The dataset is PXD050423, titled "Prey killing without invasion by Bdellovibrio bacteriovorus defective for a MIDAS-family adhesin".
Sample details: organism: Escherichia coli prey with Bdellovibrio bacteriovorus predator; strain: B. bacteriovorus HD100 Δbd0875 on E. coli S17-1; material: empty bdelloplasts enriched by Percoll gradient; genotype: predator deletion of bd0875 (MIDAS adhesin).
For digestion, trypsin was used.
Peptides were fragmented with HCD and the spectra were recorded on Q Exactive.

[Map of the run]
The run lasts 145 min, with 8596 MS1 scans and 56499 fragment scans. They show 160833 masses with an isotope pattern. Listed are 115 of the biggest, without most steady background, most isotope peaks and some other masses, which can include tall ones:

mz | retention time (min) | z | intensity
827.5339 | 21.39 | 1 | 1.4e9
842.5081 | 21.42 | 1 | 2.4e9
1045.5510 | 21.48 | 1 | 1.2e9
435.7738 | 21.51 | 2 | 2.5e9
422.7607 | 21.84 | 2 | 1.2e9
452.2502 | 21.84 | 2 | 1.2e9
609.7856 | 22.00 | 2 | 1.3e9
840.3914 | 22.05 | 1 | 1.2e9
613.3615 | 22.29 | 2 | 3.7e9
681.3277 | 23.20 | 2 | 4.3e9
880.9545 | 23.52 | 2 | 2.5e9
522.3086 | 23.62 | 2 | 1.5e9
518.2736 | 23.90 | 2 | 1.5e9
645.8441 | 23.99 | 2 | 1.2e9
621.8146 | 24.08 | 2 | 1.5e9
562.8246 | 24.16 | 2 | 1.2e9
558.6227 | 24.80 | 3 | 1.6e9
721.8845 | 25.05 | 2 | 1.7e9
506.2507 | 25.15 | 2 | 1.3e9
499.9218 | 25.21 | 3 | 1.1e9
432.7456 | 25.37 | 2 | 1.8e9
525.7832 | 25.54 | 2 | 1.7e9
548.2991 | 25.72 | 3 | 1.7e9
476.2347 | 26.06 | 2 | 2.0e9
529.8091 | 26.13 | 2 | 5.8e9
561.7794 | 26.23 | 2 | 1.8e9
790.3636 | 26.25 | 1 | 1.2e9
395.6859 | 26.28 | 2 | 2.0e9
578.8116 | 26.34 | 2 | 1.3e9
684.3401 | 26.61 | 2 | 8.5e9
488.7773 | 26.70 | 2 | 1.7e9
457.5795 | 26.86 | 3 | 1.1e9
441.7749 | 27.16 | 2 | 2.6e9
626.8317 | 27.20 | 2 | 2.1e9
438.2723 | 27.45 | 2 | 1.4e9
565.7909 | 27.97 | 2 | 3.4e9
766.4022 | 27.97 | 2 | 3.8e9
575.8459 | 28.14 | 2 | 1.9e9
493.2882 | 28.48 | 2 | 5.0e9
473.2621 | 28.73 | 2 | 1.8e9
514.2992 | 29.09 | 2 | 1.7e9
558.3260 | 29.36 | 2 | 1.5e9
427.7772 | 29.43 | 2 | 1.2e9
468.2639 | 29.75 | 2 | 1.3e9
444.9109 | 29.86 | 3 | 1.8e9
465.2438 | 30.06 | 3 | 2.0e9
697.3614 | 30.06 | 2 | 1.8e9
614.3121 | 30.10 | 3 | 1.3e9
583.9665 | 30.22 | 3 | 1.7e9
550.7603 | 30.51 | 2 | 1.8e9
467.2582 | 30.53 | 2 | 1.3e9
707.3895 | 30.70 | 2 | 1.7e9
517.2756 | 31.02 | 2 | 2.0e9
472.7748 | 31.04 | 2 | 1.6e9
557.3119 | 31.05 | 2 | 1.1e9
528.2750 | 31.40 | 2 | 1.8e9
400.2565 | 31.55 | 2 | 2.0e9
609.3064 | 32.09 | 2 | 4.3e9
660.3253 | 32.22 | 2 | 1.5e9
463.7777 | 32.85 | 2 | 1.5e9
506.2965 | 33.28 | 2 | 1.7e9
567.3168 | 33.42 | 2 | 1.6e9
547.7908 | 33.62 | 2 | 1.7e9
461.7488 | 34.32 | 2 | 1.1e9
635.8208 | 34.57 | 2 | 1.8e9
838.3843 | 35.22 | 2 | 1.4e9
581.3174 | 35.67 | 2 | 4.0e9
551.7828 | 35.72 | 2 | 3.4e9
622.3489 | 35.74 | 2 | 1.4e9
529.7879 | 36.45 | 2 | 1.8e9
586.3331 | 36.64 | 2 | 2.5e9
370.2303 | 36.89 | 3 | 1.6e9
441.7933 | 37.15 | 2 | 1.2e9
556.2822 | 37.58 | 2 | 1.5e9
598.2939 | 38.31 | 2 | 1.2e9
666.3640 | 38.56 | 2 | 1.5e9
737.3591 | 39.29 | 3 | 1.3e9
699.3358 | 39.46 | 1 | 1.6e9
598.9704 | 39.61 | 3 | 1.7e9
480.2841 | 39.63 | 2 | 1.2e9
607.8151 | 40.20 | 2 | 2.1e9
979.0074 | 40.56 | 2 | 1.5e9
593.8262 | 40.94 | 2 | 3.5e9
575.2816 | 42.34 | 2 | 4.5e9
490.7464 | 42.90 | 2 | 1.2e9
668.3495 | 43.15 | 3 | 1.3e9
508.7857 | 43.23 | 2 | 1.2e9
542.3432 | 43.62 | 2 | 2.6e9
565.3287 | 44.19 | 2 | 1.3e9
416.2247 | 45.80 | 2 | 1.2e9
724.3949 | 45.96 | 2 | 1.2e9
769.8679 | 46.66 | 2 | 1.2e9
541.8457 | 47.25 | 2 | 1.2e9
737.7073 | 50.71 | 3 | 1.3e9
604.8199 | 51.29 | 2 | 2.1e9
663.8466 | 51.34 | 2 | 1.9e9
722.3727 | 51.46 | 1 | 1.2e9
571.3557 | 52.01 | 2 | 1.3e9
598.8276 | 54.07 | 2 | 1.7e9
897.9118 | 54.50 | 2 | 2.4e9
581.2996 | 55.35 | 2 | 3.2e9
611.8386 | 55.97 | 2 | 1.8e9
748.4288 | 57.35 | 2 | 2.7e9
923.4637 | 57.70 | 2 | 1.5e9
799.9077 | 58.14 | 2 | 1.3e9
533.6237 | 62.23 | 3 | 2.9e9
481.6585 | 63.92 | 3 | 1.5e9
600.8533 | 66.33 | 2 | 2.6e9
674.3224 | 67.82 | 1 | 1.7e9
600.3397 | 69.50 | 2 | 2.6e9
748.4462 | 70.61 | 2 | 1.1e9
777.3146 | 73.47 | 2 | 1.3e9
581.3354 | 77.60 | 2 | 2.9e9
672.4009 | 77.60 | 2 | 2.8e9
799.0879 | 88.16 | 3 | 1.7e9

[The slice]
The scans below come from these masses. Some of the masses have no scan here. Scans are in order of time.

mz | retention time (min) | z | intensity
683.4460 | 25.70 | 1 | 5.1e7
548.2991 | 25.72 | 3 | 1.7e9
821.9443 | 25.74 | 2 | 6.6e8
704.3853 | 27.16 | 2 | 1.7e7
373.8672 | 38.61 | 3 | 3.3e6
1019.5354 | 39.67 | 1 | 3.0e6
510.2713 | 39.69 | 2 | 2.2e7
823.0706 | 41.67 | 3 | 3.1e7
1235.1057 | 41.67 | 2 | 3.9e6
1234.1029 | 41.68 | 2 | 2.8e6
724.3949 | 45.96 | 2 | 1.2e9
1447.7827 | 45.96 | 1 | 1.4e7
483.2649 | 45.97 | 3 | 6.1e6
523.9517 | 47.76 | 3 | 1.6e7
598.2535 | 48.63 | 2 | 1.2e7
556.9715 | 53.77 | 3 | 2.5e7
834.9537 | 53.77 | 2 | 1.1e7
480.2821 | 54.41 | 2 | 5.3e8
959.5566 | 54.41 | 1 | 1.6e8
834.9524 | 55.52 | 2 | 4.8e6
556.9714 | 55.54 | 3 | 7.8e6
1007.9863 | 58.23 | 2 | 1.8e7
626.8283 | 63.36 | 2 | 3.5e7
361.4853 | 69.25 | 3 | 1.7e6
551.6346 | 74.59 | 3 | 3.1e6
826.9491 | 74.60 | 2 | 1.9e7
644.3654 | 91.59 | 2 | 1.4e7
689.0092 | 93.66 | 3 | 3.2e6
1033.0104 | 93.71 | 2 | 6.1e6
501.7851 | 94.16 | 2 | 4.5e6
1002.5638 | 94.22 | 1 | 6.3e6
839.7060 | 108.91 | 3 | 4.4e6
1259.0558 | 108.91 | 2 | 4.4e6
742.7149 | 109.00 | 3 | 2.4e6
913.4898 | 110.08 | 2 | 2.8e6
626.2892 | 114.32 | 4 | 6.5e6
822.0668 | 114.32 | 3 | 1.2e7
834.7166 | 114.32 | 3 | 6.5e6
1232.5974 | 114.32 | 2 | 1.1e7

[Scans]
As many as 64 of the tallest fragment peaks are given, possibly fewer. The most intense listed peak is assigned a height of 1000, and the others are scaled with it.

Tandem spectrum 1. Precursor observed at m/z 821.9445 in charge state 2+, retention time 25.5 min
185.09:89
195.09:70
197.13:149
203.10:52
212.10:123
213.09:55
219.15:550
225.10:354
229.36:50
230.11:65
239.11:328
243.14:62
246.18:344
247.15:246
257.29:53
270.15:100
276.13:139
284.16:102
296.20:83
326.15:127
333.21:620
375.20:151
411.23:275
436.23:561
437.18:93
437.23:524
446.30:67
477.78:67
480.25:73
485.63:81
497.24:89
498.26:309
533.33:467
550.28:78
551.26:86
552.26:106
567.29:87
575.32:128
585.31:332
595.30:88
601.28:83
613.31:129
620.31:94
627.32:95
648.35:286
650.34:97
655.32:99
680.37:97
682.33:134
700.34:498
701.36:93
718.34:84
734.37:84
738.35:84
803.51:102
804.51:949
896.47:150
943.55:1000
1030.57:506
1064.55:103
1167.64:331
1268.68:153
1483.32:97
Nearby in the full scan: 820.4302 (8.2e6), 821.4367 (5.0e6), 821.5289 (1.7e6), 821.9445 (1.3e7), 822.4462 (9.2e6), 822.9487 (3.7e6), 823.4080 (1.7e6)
Ion assignments: y2 246.18; y3 333.21; y4 446.30; y5 533.33; y6 648.35; y9 943.55; y10 1030.57; y11 1167.64; y12 1268.68; b2 247.15; b3 375.20; b5 613.31; b6 700.34; b8 896.47; y11-H2O++ 575.32; b5-H2O 595.30; b6-H2O 682.33; a2 219.15; internal-SP 185.09; internal-PV 197.13; internal-QT-H2O 212.10; internal-HS 225.10; internal-QT 230.11; internal-TH 239.11; internal-FQ 276.13; internal-SPV 284.16; internal-PVV 296.20; internal-THS 326.15; internal-PVVD 411.23; internal-PVVDS 498.26
Candidates, best first:
1. VFQTHSPVVDSISVK - high

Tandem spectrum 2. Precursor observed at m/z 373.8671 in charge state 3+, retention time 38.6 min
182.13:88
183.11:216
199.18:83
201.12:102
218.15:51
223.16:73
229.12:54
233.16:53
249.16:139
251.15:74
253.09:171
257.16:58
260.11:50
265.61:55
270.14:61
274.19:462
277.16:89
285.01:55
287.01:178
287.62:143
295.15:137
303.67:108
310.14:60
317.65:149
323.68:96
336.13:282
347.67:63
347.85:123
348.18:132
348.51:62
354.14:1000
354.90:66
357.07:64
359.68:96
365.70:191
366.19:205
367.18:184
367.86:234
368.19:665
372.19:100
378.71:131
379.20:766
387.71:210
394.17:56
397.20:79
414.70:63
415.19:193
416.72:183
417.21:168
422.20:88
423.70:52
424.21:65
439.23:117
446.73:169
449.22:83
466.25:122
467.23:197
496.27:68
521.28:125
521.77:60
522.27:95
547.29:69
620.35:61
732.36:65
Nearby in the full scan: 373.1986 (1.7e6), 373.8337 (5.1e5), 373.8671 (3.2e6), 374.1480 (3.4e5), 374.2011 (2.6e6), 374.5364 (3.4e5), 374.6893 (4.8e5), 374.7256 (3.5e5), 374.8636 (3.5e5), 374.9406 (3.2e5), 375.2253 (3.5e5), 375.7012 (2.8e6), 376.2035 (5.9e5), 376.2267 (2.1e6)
Ion assignments: y2 274.19; y6++ 347.67; y7++ 397.20; y8++ 446.73; y9++ 496.27; y2-NH3 257.16; precursor-H2O+++ 367.86; precursor-NH3+++ 368.19
Candidates, best first:
1. QVVVGLPDVR + a calcium ion in place of two protons (+37.947 Da) (site open) - low

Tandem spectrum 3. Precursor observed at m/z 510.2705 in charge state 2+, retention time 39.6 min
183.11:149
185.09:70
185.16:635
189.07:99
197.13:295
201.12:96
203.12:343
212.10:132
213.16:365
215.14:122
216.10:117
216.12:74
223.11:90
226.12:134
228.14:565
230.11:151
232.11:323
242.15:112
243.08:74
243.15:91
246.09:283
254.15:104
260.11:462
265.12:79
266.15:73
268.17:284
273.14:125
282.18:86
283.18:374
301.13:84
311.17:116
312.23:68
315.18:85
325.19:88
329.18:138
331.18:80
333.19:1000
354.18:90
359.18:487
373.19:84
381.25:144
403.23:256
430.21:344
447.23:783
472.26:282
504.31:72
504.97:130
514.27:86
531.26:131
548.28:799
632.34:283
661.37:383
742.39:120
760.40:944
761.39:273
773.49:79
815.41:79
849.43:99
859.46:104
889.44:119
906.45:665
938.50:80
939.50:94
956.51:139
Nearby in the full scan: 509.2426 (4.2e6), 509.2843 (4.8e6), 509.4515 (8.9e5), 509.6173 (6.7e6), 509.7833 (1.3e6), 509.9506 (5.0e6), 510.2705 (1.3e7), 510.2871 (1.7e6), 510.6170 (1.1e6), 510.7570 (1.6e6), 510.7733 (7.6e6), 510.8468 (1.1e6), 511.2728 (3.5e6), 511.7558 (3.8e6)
Ion assignments: y2 333.19; y3 447.23; y4 548.28; y5 661.37; y7 849.43; y8 906.45; b3 228.14; b4 359.18; b5 472.26; y2-H2O 315.18; y3-NH3 430.21; a4 331.18; internal-GGM 246.09; internal-LTN-H2O 311.17; internal-LTN 329.18
Candidates, best first:
1. LGGMLTNWK - high

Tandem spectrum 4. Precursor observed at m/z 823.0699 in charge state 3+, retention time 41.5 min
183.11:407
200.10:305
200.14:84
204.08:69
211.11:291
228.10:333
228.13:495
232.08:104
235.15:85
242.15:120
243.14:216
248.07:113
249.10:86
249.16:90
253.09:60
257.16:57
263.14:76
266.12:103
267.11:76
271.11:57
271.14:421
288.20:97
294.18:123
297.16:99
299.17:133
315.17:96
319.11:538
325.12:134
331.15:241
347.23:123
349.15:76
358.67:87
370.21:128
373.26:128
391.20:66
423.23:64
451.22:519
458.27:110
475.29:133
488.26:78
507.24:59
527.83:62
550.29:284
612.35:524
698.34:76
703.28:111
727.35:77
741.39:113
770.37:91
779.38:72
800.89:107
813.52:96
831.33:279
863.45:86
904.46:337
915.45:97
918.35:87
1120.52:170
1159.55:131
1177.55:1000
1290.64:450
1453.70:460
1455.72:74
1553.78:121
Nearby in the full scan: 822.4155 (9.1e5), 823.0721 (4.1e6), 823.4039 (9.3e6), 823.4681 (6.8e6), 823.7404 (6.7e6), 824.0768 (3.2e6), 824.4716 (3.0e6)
Ion assignments: y3 347.23; y4 475.29; y5 612.35; y6 741.39; y7 904.46; y9 1120.52; y12 1453.70; y12++ 727.35; b2 228.13; b3 315.17; b9 915.45; b12 1290.64; y4-NH3 458.27; b2-NH3 211.11; b3-H2O 297.16; b7-H2O 698.34; b8-NH3 770.37; b11-H2O 1159.55; a2 200.14; internal-AQ 200.10; internal-C[Carbamidomethyl]A-CO 204.08; internal-C[Carbamidomethyl]A 232.08; internal-VY-CO 235.15; internal-AVA 242.15; internal-SC[Carbamidomethyl] 248.07; internal-EH-H2O 249.10; internal-VY 263.14; internal-HQ 266.12; internal-EH 267.11; internal-AAQ 271.14; internal-AQV 299.17; internal-SC[Carbamidomethyl]A 319.11; internal-C[Carbamidomethyl]AV 331.15; internal-VAAQ 370.21; internal-QVY 391.20
Candidates, best first:
1. LNSC[Carbamidomethyl]AVAAQVYIGSEYEHQSIK - high

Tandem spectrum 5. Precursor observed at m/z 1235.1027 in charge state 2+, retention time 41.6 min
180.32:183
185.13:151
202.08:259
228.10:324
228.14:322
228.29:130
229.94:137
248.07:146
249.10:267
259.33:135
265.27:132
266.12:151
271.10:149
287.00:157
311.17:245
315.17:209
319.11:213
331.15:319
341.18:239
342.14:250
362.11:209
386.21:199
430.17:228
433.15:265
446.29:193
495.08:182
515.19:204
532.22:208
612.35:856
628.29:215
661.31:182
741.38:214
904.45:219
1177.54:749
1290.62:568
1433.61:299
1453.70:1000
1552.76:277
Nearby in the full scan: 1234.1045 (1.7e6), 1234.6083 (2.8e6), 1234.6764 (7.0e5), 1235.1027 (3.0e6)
Ion assignments: y5 612.35; y6 741.38; y7 904.45; y11 1290.62; y12 1453.70; y13 1552.76; b2 228.14; b3 315.17; b11 1177.54; b6-NH3 628.29; internal-NS 202.08; internal-SC[Carbamidomethyl] 248.07; internal-HQ 266.12; internal-SC[Carbamidomethyl]A 319.11; internal-C[Carbamidomethyl]AV 331.15; internal-NSC[Carbamidomethyl] 362.11; internal-YEH 430.17; internal-NSC[Carbamidomethyl]A 433.15
Candidates, best first:
1. LNSC[Carbamidomethyl]AVAAQVYIGSEYEHQSIK picked at isotope +2 - fairly high

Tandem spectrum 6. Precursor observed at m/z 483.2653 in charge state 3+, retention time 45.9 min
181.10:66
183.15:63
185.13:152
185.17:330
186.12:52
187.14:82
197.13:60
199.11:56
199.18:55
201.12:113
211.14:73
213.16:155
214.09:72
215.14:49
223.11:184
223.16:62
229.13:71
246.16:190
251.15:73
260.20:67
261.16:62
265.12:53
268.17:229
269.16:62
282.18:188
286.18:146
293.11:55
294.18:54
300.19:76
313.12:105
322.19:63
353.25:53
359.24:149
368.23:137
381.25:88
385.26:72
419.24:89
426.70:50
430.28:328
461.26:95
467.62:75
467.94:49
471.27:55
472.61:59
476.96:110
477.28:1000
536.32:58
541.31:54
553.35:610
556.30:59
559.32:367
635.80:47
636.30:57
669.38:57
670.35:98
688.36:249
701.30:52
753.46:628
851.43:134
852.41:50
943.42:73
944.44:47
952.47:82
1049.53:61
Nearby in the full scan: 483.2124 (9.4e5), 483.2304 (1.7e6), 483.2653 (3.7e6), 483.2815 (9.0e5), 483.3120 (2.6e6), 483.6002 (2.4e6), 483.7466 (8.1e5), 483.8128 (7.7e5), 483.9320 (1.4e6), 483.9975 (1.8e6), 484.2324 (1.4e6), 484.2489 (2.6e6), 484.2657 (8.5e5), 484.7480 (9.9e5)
Ion assignments: y2 246.16; y3 359.24; y4 430.28; y5 559.32; y6 688.36; y7 851.43; y8 952.47; y9 1049.53; b2 185.13; b3 286.18; y2-NH3 229.13; y5-H2O 541.31; y6-H2O 670.35; b3-H2O 268.17; b4-H2O 381.25
Candidates, best first:
1. LATLPTYEEAIAR - high
Probably mixed in: VISLPAPLR, charge 2, m/z 483.31; its peaks: b2 213.16; b3 300.19; y3 385.26; y5 553.35; y7 753.46

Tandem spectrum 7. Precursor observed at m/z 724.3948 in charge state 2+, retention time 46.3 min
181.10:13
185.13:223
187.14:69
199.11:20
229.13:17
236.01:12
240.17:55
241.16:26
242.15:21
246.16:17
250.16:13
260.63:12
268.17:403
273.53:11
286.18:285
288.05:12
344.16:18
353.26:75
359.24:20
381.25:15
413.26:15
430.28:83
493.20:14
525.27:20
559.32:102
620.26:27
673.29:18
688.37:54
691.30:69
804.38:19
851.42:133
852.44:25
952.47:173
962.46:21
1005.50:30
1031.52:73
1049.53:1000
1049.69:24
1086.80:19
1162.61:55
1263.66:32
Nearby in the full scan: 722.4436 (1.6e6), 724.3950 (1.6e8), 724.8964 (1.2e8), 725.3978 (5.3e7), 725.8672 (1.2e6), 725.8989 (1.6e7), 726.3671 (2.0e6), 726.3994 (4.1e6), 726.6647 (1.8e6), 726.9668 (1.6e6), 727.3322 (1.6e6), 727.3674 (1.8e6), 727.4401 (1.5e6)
Same neutral mass as scan 6, at another charge and at about the same time. Shared peaks include scan 6's y2, y3, y4, y5, y6, y7, y8 and y9.
Ion assignments: y2 246.16; y3 359.24; y4 430.28; y5 559.32; y6 688.37; y7 851.42; y8 952.47; y9 1049.53; y9++ 525.27; y10 1162.61; y11 1263.66; b2 185.13; b3 286.18; y2-NH3 229.13; y9-H2O 1031.52; b3-H2O 268.17; b4-H2O 381.25; internal-PT-H2O 181.10; internal-PT 199.11; internal-YEEA 493.20; internal-PTYEEA 691.30
Candidates, best first:
1. LATLPTYEEAIAR - high

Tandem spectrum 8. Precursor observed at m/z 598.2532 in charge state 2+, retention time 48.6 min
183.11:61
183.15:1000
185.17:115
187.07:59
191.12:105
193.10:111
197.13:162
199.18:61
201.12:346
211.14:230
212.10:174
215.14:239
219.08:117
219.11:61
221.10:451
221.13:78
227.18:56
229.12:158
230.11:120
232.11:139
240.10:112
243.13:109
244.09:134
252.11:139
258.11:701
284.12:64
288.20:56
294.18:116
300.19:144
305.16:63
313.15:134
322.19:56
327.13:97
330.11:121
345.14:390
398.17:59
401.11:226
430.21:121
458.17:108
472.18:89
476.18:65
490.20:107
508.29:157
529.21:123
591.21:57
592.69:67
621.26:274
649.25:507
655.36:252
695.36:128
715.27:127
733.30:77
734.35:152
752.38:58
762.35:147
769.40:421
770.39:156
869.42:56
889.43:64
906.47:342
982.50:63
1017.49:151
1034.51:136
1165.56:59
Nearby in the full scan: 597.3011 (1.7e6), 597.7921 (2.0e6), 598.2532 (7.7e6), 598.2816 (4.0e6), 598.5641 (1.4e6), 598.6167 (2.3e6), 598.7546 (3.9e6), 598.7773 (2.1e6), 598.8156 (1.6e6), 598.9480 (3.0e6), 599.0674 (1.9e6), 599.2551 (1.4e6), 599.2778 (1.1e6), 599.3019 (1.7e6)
Ion assignments: y2 221.10; b3 258.11; b5 490.20; b8 733.30; b3-H2O 240.10; b5-H2O 472.18; b6-H2O 529.21; b8-H2O 715.27; a3 230.11
Candidates, best first:
1. AADMTGADIEAM - medium

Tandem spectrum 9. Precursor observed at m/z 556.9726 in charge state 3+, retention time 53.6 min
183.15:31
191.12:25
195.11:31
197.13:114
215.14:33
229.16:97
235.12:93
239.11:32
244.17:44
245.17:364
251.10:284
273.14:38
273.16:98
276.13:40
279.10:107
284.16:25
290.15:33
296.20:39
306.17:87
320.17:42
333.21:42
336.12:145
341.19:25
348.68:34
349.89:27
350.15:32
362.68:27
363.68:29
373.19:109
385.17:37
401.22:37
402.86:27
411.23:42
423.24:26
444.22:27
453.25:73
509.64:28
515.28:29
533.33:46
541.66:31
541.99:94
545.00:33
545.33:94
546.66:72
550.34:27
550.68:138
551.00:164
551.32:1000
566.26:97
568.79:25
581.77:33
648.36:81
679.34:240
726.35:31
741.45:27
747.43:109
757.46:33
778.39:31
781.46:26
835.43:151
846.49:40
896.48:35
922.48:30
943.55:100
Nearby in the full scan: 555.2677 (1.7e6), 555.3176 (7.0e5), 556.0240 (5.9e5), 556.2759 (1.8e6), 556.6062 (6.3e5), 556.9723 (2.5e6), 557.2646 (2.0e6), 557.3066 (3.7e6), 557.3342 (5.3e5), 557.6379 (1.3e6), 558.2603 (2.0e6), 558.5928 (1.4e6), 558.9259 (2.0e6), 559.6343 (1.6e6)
Compared with scan 1, this peptide measures about 26.02 Da heavier. Recurring here: that scan's y3, y5, y6 and y9. Shifted by that mass: scan 1's b2 to 273.16, b3 to 401.22, b6 to 726.35, b8 to 922.48.
Ion assignments: y3 333.21; y5 533.33; y6 648.36; y7 747.43; y8 846.49; y9 943.55; y14+++ 515.28; b2 273.16; b3 401.22; b5++ 320.17; b6 726.35; b6++ 363.68; b8 922.48; b10++ 568.79; y2-NH3 229.16; y4-NH3++ 215.14; a2 245.17; internal-SPV 284.16; internal-PVV 296.20; internal-PVVD 411.23
Candidates, best first:
1. [Delta:H(2)C(2)]-VFQTHSPVVDSISVK - fairly high

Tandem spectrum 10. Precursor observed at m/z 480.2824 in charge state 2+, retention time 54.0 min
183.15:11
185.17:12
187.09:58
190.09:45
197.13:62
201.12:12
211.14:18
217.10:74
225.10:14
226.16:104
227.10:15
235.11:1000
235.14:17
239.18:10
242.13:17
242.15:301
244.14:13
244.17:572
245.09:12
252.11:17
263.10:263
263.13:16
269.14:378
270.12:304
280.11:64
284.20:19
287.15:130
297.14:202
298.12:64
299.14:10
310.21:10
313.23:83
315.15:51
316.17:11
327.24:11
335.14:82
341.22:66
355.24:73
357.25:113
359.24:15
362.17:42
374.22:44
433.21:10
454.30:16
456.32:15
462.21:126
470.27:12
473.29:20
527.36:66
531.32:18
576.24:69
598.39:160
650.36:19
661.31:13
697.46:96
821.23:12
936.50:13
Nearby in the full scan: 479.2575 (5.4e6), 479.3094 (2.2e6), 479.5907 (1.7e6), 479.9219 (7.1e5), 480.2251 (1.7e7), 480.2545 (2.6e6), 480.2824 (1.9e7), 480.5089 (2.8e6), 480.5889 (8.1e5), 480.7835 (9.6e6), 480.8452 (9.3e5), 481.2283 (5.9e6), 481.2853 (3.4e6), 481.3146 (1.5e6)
Ion assignments: y2 244.17; y3 357.25; y4 456.32; y5 527.36; y6 598.39; y7 697.46; b2 263.10; b3 362.17; b4 433.21; y2-H2O 226.16; b2-H2O 245.09; a2 235.11; internal-LP-CO 183.15; internal-LP 211.14; internal-VAA 242.15; internal-AVL 284.20; internal-VLP 310.21; internal-VAAV 341.22; internal-AAVL 355.24
Candidates, best first:
1. DFVAAVLPK - high

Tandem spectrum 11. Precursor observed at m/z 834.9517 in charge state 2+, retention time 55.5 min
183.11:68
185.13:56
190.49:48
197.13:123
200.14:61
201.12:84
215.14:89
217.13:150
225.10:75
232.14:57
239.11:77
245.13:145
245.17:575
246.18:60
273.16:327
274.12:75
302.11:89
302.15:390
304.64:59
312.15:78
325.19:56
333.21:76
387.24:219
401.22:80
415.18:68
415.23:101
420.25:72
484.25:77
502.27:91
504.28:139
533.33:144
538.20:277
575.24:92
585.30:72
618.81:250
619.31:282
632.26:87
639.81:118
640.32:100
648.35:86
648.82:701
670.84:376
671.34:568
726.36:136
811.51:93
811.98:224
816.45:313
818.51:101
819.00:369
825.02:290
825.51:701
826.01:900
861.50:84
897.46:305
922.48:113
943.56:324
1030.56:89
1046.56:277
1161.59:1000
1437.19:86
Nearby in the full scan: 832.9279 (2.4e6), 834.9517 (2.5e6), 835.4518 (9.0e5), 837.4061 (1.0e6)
Same neutral mass as scan 9, in a different charge state, but 2 min later. Recurring here: scan 9's b2, b3, b6, b8, y3, y5, y6 and y9.
Ion assignments: y2 246.18; y3 333.21; y5 533.33; y6 648.35; y9 943.56; y10 1030.56; b2 273.16; b3 401.22; b4 502.27; b6 726.36; b8 922.48; y8-NH3++ 415.23; b4-H2O 484.25; a2 245.17
Candidates, best first:
1. [Delta:H(2)C(2)]-VFQTHSPVVDSISVK - fairly high

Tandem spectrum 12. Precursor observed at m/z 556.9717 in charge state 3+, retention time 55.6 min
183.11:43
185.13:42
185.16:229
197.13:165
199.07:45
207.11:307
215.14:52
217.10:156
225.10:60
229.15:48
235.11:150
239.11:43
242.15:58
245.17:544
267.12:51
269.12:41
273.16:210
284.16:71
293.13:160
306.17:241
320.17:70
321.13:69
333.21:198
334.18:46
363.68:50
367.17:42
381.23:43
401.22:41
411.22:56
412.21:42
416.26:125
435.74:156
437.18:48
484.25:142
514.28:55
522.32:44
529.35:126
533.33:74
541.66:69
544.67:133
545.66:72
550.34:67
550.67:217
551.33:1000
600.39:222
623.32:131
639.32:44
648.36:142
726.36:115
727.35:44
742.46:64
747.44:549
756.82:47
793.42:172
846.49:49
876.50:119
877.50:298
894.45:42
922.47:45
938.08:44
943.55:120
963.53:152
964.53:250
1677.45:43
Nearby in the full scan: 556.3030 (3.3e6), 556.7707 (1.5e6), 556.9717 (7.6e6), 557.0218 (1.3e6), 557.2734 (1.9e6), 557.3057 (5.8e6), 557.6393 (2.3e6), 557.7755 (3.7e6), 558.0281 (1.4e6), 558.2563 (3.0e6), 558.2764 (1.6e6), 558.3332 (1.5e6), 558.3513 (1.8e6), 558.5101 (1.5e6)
Same precursor as scan 9, but 2 min later. Recurring here: scan 9's b6, b6++, b8, y3, y5, y6, y8 and y9.
Ion assignments: y3 333.21; y5 533.33; y6 648.36; y8 846.49; y9 943.55; b2 273.16; b3 401.22; b5 639.32; b5++ 320.17; b6 726.36; b6++ 363.68; b7++ 412.21; b8 922.47; y2-NH3 229.15; y4-NH3++ 215.14; a2 245.17; internal-QTH 367.17; internal-PVVD 411.22
Candidates, best first:
1. [Delta:H(2)C(2)]-VFQTHSPVVDSISVK - medium

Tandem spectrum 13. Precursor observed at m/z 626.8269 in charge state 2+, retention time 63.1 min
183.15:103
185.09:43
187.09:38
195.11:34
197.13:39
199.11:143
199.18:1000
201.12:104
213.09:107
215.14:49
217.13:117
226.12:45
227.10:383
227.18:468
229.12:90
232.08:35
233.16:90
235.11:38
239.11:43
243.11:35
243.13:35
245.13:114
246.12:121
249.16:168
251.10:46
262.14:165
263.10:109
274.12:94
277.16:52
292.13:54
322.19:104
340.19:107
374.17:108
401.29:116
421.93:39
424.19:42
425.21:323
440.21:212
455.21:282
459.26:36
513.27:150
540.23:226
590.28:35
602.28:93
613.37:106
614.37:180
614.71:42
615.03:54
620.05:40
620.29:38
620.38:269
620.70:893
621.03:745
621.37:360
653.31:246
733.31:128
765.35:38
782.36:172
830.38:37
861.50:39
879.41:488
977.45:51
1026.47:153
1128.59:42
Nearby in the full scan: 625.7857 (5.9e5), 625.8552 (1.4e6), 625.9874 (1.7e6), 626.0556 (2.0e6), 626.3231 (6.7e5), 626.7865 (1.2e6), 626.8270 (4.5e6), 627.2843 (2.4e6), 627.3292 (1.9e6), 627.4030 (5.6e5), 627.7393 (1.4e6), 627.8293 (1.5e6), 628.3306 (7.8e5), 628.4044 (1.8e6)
Ion assignments: y2 262.14; y3 425.21; y4 540.23; y5 653.31; y6 782.36; y7 879.41; y7++ 440.21; y8 1026.47; b2 227.18; a2 199.18; internal-PEI 340.19; internal-FPE 374.17; internal-PEID 455.21; internal-PEIDYD 733.31
Candidates, best first:
1. IIFPEIDYDK - high

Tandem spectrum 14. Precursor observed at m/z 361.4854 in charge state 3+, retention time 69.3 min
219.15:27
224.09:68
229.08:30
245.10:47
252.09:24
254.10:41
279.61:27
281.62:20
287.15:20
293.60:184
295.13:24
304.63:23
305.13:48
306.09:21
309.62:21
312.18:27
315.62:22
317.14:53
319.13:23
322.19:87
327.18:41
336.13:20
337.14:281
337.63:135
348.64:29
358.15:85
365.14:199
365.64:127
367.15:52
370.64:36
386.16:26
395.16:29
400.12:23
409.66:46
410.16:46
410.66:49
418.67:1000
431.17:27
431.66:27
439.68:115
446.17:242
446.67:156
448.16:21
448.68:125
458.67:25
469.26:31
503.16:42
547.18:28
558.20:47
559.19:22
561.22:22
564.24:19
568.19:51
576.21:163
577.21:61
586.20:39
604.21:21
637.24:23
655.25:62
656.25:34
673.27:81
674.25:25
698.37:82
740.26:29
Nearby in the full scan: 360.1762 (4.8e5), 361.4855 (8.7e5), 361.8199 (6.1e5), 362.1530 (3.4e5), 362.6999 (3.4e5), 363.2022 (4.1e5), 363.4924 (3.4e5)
Ion assignments: y2 322.19; y3 469.26; y5++ 367.15; y6++ 448.68; y4-H2O++ 309.62; y5-H2O++ 358.15; y6-H2O++ 439.68
Candidates, best first:
1. WYPEFFR with a calcium ion in place of two protons (+37.947 Da) (unlocalised) - very low

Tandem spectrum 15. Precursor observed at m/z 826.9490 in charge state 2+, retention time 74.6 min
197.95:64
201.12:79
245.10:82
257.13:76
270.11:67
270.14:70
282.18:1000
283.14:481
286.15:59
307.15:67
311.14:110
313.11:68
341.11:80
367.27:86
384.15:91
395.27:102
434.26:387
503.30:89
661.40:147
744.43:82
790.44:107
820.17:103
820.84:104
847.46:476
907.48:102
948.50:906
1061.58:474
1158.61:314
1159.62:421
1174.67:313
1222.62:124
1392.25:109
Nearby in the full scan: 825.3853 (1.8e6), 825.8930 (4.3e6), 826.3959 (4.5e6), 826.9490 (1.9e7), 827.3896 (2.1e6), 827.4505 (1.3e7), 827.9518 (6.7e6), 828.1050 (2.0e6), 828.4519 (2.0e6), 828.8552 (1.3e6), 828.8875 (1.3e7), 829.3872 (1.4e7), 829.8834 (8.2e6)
Ion assignments: y4 434.26; y6 661.40; y7 790.44; y8 847.46; y9 948.50; y10 1061.58; y11 1174.67; b2 311.14; a2 283.14; internal-SL 201.12; internal-PAL 282.18; internal-PALL 395.27
Candidates, best first:
1. YFPALLTGEQVSSLK - high

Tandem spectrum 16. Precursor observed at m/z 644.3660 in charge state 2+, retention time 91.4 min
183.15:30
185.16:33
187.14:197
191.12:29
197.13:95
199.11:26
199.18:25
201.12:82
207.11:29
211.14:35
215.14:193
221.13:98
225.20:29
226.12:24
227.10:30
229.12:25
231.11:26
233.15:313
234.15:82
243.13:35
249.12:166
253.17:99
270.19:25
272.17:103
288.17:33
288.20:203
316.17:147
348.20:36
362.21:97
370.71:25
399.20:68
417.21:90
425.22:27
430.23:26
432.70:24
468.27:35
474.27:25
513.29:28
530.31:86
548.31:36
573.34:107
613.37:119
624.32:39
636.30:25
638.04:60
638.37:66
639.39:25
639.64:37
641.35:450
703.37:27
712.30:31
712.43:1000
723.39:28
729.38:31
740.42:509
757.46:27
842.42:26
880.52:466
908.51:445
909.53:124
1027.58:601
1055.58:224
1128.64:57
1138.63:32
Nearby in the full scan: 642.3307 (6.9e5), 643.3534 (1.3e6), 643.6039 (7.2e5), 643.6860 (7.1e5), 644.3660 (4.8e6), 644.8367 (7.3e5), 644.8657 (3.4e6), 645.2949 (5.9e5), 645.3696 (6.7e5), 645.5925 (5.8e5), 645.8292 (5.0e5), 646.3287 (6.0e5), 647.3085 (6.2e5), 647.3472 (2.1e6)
Ion assignments: y2 233.15; y5 548.31; b2 270.19; b4 513.29; b5 641.35; b6 740.42; b6++ 370.71; b8 908.51; b9 1055.58; y2-H2O 215.14; y3-H2O 362.21; b2-NH3 253.17; b5-NH3 624.32; b6-NH3 723.39; a6 712.43; a8 880.52; a9 1027.58; internal-PAF 316.17; internal-PAFT 417.21
Candidates, best first:
1. LRGWQVPAFTL - high

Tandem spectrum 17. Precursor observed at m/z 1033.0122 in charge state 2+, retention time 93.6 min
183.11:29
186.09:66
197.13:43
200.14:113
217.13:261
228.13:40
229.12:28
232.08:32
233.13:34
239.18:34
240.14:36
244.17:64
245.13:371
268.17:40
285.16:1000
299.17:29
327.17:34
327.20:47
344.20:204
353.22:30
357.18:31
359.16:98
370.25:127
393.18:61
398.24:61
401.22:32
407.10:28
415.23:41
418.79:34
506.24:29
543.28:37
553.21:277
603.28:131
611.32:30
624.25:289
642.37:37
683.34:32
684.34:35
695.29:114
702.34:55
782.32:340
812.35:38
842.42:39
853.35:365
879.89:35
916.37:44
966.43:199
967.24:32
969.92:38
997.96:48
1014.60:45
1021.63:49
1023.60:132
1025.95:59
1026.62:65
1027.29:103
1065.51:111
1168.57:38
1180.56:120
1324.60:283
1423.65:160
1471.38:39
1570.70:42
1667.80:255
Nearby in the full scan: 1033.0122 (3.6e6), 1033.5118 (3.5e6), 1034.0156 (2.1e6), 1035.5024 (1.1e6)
Ion assignments: y3 393.18; y4 553.21; y5 624.25; y6 695.29; y7 782.32; y8 853.35; y9 966.43; y10 1065.51; y11 1180.56; y13 1324.60; y14 1423.65; y15 1570.70; y16 1667.80; b3 285.16; b4 398.24; b6 642.37; a4 370.25; internal-AN 186.09; internal-NL-CO 200.14; internal-PF-CO 217.13; internal-NL 228.13; internal-AC[Carbamidomethyl] 232.08; internal-PF 245.13; internal-ANL 299.17; internal-PFV 344.20; internal-VGSD 359.16; internal-PFVG 401.22; internal-C[Carbamidomethyl]MD 407.10; internal-PFVGSD 603.28
Candidates, best first:
1. VANLPFVGSDVLASAAC[Carbamidomethyl]MDK - high

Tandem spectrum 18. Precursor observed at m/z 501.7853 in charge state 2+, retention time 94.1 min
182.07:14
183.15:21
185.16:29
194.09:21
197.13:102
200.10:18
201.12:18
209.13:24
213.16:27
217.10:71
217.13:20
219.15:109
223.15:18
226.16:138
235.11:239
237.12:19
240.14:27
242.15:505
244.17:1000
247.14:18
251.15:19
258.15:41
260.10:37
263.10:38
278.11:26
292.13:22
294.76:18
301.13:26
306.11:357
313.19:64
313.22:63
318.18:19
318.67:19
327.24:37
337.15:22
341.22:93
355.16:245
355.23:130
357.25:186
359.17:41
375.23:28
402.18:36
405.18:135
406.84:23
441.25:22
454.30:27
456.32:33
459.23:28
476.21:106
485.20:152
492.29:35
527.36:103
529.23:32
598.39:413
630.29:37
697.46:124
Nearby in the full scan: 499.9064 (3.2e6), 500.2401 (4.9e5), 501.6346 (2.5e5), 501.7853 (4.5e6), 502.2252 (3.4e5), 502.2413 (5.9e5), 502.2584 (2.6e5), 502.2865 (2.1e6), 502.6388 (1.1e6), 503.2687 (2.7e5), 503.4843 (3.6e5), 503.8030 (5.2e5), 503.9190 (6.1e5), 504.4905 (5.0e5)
Against scan 10, this peptide measures about 43.01 Da heavier. Shared peaks include scan 10's y2, y3, y4, y5, y6 and y7. Moved by the same mass: scan 10's b2 to 306.11, b3 to 405.18, b4 to 476.21.
Ion assignments: y2 244.17; y3 357.25; y4 456.32; y5 527.36; y6 598.39; y7 697.46; b2 306.11; b3 405.18; b4 476.21; y2-H2O 226.16; a2 278.11; internal-VL-CO 185.16; internal-VL 213.16; internal-VAA 242.15; internal-FVA 318.18; internal-VAAV 341.22; internal-AAVL 355.23
Candidates, best first:
1. [Carbamyl]-DFVAAVLPK - fairly high

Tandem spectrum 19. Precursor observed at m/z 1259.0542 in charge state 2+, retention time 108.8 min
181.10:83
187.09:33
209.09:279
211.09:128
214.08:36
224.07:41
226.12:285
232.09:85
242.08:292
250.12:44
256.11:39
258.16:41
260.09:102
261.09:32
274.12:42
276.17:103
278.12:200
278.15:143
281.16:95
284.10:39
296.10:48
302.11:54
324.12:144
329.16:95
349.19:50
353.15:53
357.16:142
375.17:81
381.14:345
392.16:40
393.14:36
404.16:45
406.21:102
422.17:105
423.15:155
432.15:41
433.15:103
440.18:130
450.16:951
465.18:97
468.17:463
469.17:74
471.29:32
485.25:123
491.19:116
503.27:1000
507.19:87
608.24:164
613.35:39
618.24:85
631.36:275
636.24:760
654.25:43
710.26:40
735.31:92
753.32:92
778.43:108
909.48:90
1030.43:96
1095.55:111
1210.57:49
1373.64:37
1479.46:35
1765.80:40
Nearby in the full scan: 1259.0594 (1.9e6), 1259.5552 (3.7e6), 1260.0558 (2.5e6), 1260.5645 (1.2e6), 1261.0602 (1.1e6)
Ion assignments: y2 278.15; y3 349.19; y4 406.21; y5 503.27; y6 631.36; y7 778.43; y8 909.48; y9 1095.55; y10 1210.57; y11 1373.64; b2 209.09; b3 324.12; b4 381.14; b5 468.17; b6 654.25; b7 753.32; b9 1030.43; b5-H2O 450.16; b6-H2O 636.24; b7-H2O 735.31; a2 181.10; a4 353.15; a5 440.18; internal-PGA 226.12; internal-DGS-H2O 242.08; internal-NY-CO 250.12; internal-SW-H2O 256.11; internal-DGS 260.09; internal-SW 274.12; internal-FK 276.17; internal-NY 278.12; internal-DW 302.11; internal-PGAM 357.16; internal-NYN 392.16; internal-NYD 393.14; internal-DWM 433.15; internal-YDW 465.18
Candidates, best first:
1. [Gln->pyro-Glu]-QPDGSWVNYNYDWMFKPGAMK - high

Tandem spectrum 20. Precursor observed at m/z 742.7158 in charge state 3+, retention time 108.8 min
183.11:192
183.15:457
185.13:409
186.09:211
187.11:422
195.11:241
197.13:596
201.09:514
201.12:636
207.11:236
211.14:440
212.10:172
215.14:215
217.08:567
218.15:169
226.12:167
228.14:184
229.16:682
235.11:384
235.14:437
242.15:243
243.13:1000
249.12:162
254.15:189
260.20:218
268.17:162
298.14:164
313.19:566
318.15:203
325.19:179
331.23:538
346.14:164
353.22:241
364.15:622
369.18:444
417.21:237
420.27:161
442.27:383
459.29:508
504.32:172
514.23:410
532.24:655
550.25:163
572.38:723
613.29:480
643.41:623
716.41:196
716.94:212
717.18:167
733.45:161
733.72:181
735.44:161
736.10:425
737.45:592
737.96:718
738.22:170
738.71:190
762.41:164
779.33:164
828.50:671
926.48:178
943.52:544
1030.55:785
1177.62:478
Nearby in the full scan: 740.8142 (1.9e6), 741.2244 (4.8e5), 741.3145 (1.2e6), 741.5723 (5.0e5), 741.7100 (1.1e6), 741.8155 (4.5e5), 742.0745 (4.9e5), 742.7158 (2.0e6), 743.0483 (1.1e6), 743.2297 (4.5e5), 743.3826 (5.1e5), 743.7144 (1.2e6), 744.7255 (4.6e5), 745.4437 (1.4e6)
Ion assignments: y2 260.20; y3 331.23; y4 459.29; y5 572.38; y6 643.41; y8 828.50; y9 943.52; y10 1030.55; y11 1177.62; b2 201.09; b3 364.15; b5 550.25; b7 762.41; y4-NH3 442.27; b3-H2O 346.14; b5-H2O 532.24; internal-QAL 313.19
Candidates, best first:
1. EAYVSVLASEFSDGQALQALK - high

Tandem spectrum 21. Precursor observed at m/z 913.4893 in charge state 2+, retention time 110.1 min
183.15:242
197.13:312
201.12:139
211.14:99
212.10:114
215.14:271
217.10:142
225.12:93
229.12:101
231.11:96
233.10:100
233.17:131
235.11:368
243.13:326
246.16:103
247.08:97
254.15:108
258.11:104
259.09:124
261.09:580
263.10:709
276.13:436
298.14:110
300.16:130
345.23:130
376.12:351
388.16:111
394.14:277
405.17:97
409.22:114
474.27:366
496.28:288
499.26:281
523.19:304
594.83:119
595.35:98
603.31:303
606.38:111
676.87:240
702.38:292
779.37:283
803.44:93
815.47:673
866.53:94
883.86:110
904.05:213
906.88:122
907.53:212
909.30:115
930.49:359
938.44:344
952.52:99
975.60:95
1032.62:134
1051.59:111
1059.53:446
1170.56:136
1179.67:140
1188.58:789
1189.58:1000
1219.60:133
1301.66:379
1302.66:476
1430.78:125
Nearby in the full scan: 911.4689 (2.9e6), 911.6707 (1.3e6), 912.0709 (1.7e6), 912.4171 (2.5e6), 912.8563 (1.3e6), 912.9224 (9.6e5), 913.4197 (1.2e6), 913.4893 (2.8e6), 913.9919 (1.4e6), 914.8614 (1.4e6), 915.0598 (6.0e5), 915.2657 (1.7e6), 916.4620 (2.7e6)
Ion assignments: y4 496.28; y5 595.35; y9 975.60; y10 1032.62; y11 1179.67; b2 276.13; b3 405.17; b3-NH3 388.16
Candidates, best first:
1. FQEEIFGPVLAVTTFK - medium

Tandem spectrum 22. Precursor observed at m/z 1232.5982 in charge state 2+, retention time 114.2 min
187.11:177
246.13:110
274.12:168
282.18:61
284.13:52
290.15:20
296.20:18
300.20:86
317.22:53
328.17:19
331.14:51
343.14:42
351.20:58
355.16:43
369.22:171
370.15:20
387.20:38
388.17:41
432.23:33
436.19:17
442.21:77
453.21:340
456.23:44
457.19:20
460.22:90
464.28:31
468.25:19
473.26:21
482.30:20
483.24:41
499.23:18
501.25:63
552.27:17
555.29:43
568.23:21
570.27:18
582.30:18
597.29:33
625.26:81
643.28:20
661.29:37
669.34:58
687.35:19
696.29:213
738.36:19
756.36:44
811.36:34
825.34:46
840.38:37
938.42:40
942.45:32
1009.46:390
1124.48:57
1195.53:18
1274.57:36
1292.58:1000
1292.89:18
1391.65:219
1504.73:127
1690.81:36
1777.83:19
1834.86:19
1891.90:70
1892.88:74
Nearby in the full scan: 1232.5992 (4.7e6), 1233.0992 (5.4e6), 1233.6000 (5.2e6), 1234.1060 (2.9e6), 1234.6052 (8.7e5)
Ion assignments: y2 290.15; y3 453.21; y4 568.23; y5 625.26; y6 696.29; y7 825.34; y8 938.42; y9 1009.46; y10 1124.48; y11 1195.53; y12 1292.58; y13 1391.65; y14 1504.73; y15 1690.81; y16 1777.83; y17 1834.86; b2 187.11; b4 460.22; b7 687.35; y3-NH3 436.19; y12-H2O 1274.57; b3-H2O 282.18; b4-H2O 442.21; b5-H2O 555.29; b7-H2O 669.34; b9-H2O 942.45; a4 432.23; internal-LC[Carbamidomethyl]-CO 246.13; internal-LC[Carbamidomethyl] 274.12; internal-PAD 284.13; internal-C[Carbamidomethyl]IG 331.14; internal-PADA 355.16; internal-LC[Carbamidomethyl]I 387.20; internal-C[Carbamidomethyl]IGG 388.17; internal-PADAL 468.25; internal-PADALE 597.29
Candidates, best first:
1. SVLC[Carbamidomethyl]IGGSWLVPADALEAGDYDR - high

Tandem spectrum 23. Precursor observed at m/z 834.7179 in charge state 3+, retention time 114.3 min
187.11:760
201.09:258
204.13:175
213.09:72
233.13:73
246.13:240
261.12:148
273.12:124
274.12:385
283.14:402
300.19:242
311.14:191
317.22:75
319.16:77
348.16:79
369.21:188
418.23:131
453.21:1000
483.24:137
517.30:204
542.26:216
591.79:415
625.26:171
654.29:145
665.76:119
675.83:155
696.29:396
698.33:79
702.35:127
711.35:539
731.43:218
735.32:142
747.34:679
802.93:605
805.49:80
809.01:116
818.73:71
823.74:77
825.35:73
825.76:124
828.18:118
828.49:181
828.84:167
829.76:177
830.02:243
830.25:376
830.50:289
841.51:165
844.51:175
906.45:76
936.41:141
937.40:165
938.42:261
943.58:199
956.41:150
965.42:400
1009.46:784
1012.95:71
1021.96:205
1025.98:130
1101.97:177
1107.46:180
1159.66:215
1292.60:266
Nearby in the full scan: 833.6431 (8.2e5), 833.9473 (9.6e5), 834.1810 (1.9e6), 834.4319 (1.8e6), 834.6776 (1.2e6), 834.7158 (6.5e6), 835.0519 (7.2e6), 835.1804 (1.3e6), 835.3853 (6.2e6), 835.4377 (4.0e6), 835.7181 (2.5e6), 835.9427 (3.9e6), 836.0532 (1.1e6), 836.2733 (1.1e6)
Relative to scan 22, the neutral mass is about 37.95 Da heavier. Shared peaks include that scan's b2, y3, y5, y6, y7, y8 and y9.
Ion assignments: y3 453.21; y5 625.26; y6 696.29; y7 825.35; y8 938.42; y9 1009.46; y12++ 665.76; y18++ 965.42; y19++ 1021.96; y20++ 1101.97; b2 187.11; b3 300.19; y2-NH3 273.12; y18-H2O++ 956.41; y19-H2O++ 1012.95
Candidates, best first:
1. SVLC[Carbamidomethyl]IGGSWLVPADALEAGDYDR, carrying a potassium ion in place of a proton (+37.956 Da) at an undetermined site - fairly high

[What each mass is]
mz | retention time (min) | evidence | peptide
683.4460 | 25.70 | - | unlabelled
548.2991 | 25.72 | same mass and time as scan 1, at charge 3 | VFQTHSPVVDSISVK
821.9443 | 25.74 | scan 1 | VFQTHSPVVDSISVK
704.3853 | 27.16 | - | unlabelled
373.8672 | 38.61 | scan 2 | QVVVGLPDVR and a calcium ion in place of two protons (+37.947 Da), position not fixed by the fragments (only a guess)
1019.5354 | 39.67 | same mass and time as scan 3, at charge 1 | LGGMLTNWK
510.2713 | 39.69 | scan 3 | LGGMLTNWK
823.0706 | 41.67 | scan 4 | LNSC[Carbamidomethyl]AVAAQVYIGSEYEHQSIK
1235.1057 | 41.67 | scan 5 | LNSC[Carbamidomethyl]AVAAQVYIGSEYEHQSIK picked at isotope +2
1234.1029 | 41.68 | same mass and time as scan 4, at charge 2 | LNSC[Carbamidomethyl]AVAAQVYIGSEYEHQSIK
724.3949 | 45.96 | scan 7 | LATLPTYEEAIAR
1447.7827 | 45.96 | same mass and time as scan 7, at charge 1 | LATLPTYEEAIAR
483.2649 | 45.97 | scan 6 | LATLPTYEEAIAR
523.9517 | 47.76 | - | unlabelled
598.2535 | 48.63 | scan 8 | AADMTGADIEAM (uncertain)
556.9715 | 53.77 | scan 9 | [Delta:H(2)C(2)]-VFQTHSPVVDSISVK
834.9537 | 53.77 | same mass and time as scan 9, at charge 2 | [Delta:H(2)C(2)]-VFQTHSPVVDSISVK
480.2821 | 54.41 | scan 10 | DFVAAVLPK
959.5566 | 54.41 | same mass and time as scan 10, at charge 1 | DFVAAVLPK
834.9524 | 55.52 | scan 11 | [Delta:H(2)C(2)]-VFQTHSPVVDSISVK
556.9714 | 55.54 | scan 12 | [Delta:H(2)C(2)]-VFQTHSPVVDSISVK (uncertain)
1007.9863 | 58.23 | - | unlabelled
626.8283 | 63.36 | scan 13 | IIFPEIDYDK
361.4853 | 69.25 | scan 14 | WYPEFFR and a calcium ion in place of two protons (+37.947 Da), position not fixed by the fragments (only a guess)
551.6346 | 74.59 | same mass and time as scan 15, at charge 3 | YFPALLTGEQVSSLK
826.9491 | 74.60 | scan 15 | YFPALLTGEQVSSLK
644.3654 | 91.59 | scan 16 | LRGWQVPAFTL
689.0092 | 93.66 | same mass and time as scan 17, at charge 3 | VANLPFVGSDVLASAAC[Carbamidomethyl]MDK
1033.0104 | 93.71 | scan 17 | VANLPFVGSDVLASAAC[Carbamidomethyl]MDK
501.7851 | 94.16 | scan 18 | [Carbamyl]-DFVAAVLPK
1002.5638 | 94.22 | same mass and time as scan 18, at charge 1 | [Carbamyl]-DFVAAVLPK
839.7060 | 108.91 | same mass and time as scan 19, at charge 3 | [Gln->pyro-Glu]-QPDGSWVNYNYDWMFKPGAMK
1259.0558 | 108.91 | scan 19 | [Gln->pyro-Glu]-QPDGSWVNYNYDWMFKPGAMK
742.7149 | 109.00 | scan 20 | EAYVSVLASEFSDGQALQALK
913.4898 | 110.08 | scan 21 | FQEEIFGPVLAVTTFK (uncertain)
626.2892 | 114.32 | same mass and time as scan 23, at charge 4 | SVLC[Carbamidomethyl]IGGSWLVPADALEAGDYDR with a potassium ion in place of a proton (+37.956 Da) (unlocalised)
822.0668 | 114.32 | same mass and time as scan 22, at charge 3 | SVLC[Carbamidomethyl]IGGSWLVPADALEAGDYDR
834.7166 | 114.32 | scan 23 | SVLC[Carbamidomethyl]IGGSWLVPADALEAGDYDR, carrying a potassium ion in place of a proton (+37.956 Da) at an undetermined site
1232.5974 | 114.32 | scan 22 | SVLC[Carbamidomethyl]IGGSWLVPADALEAGDYDR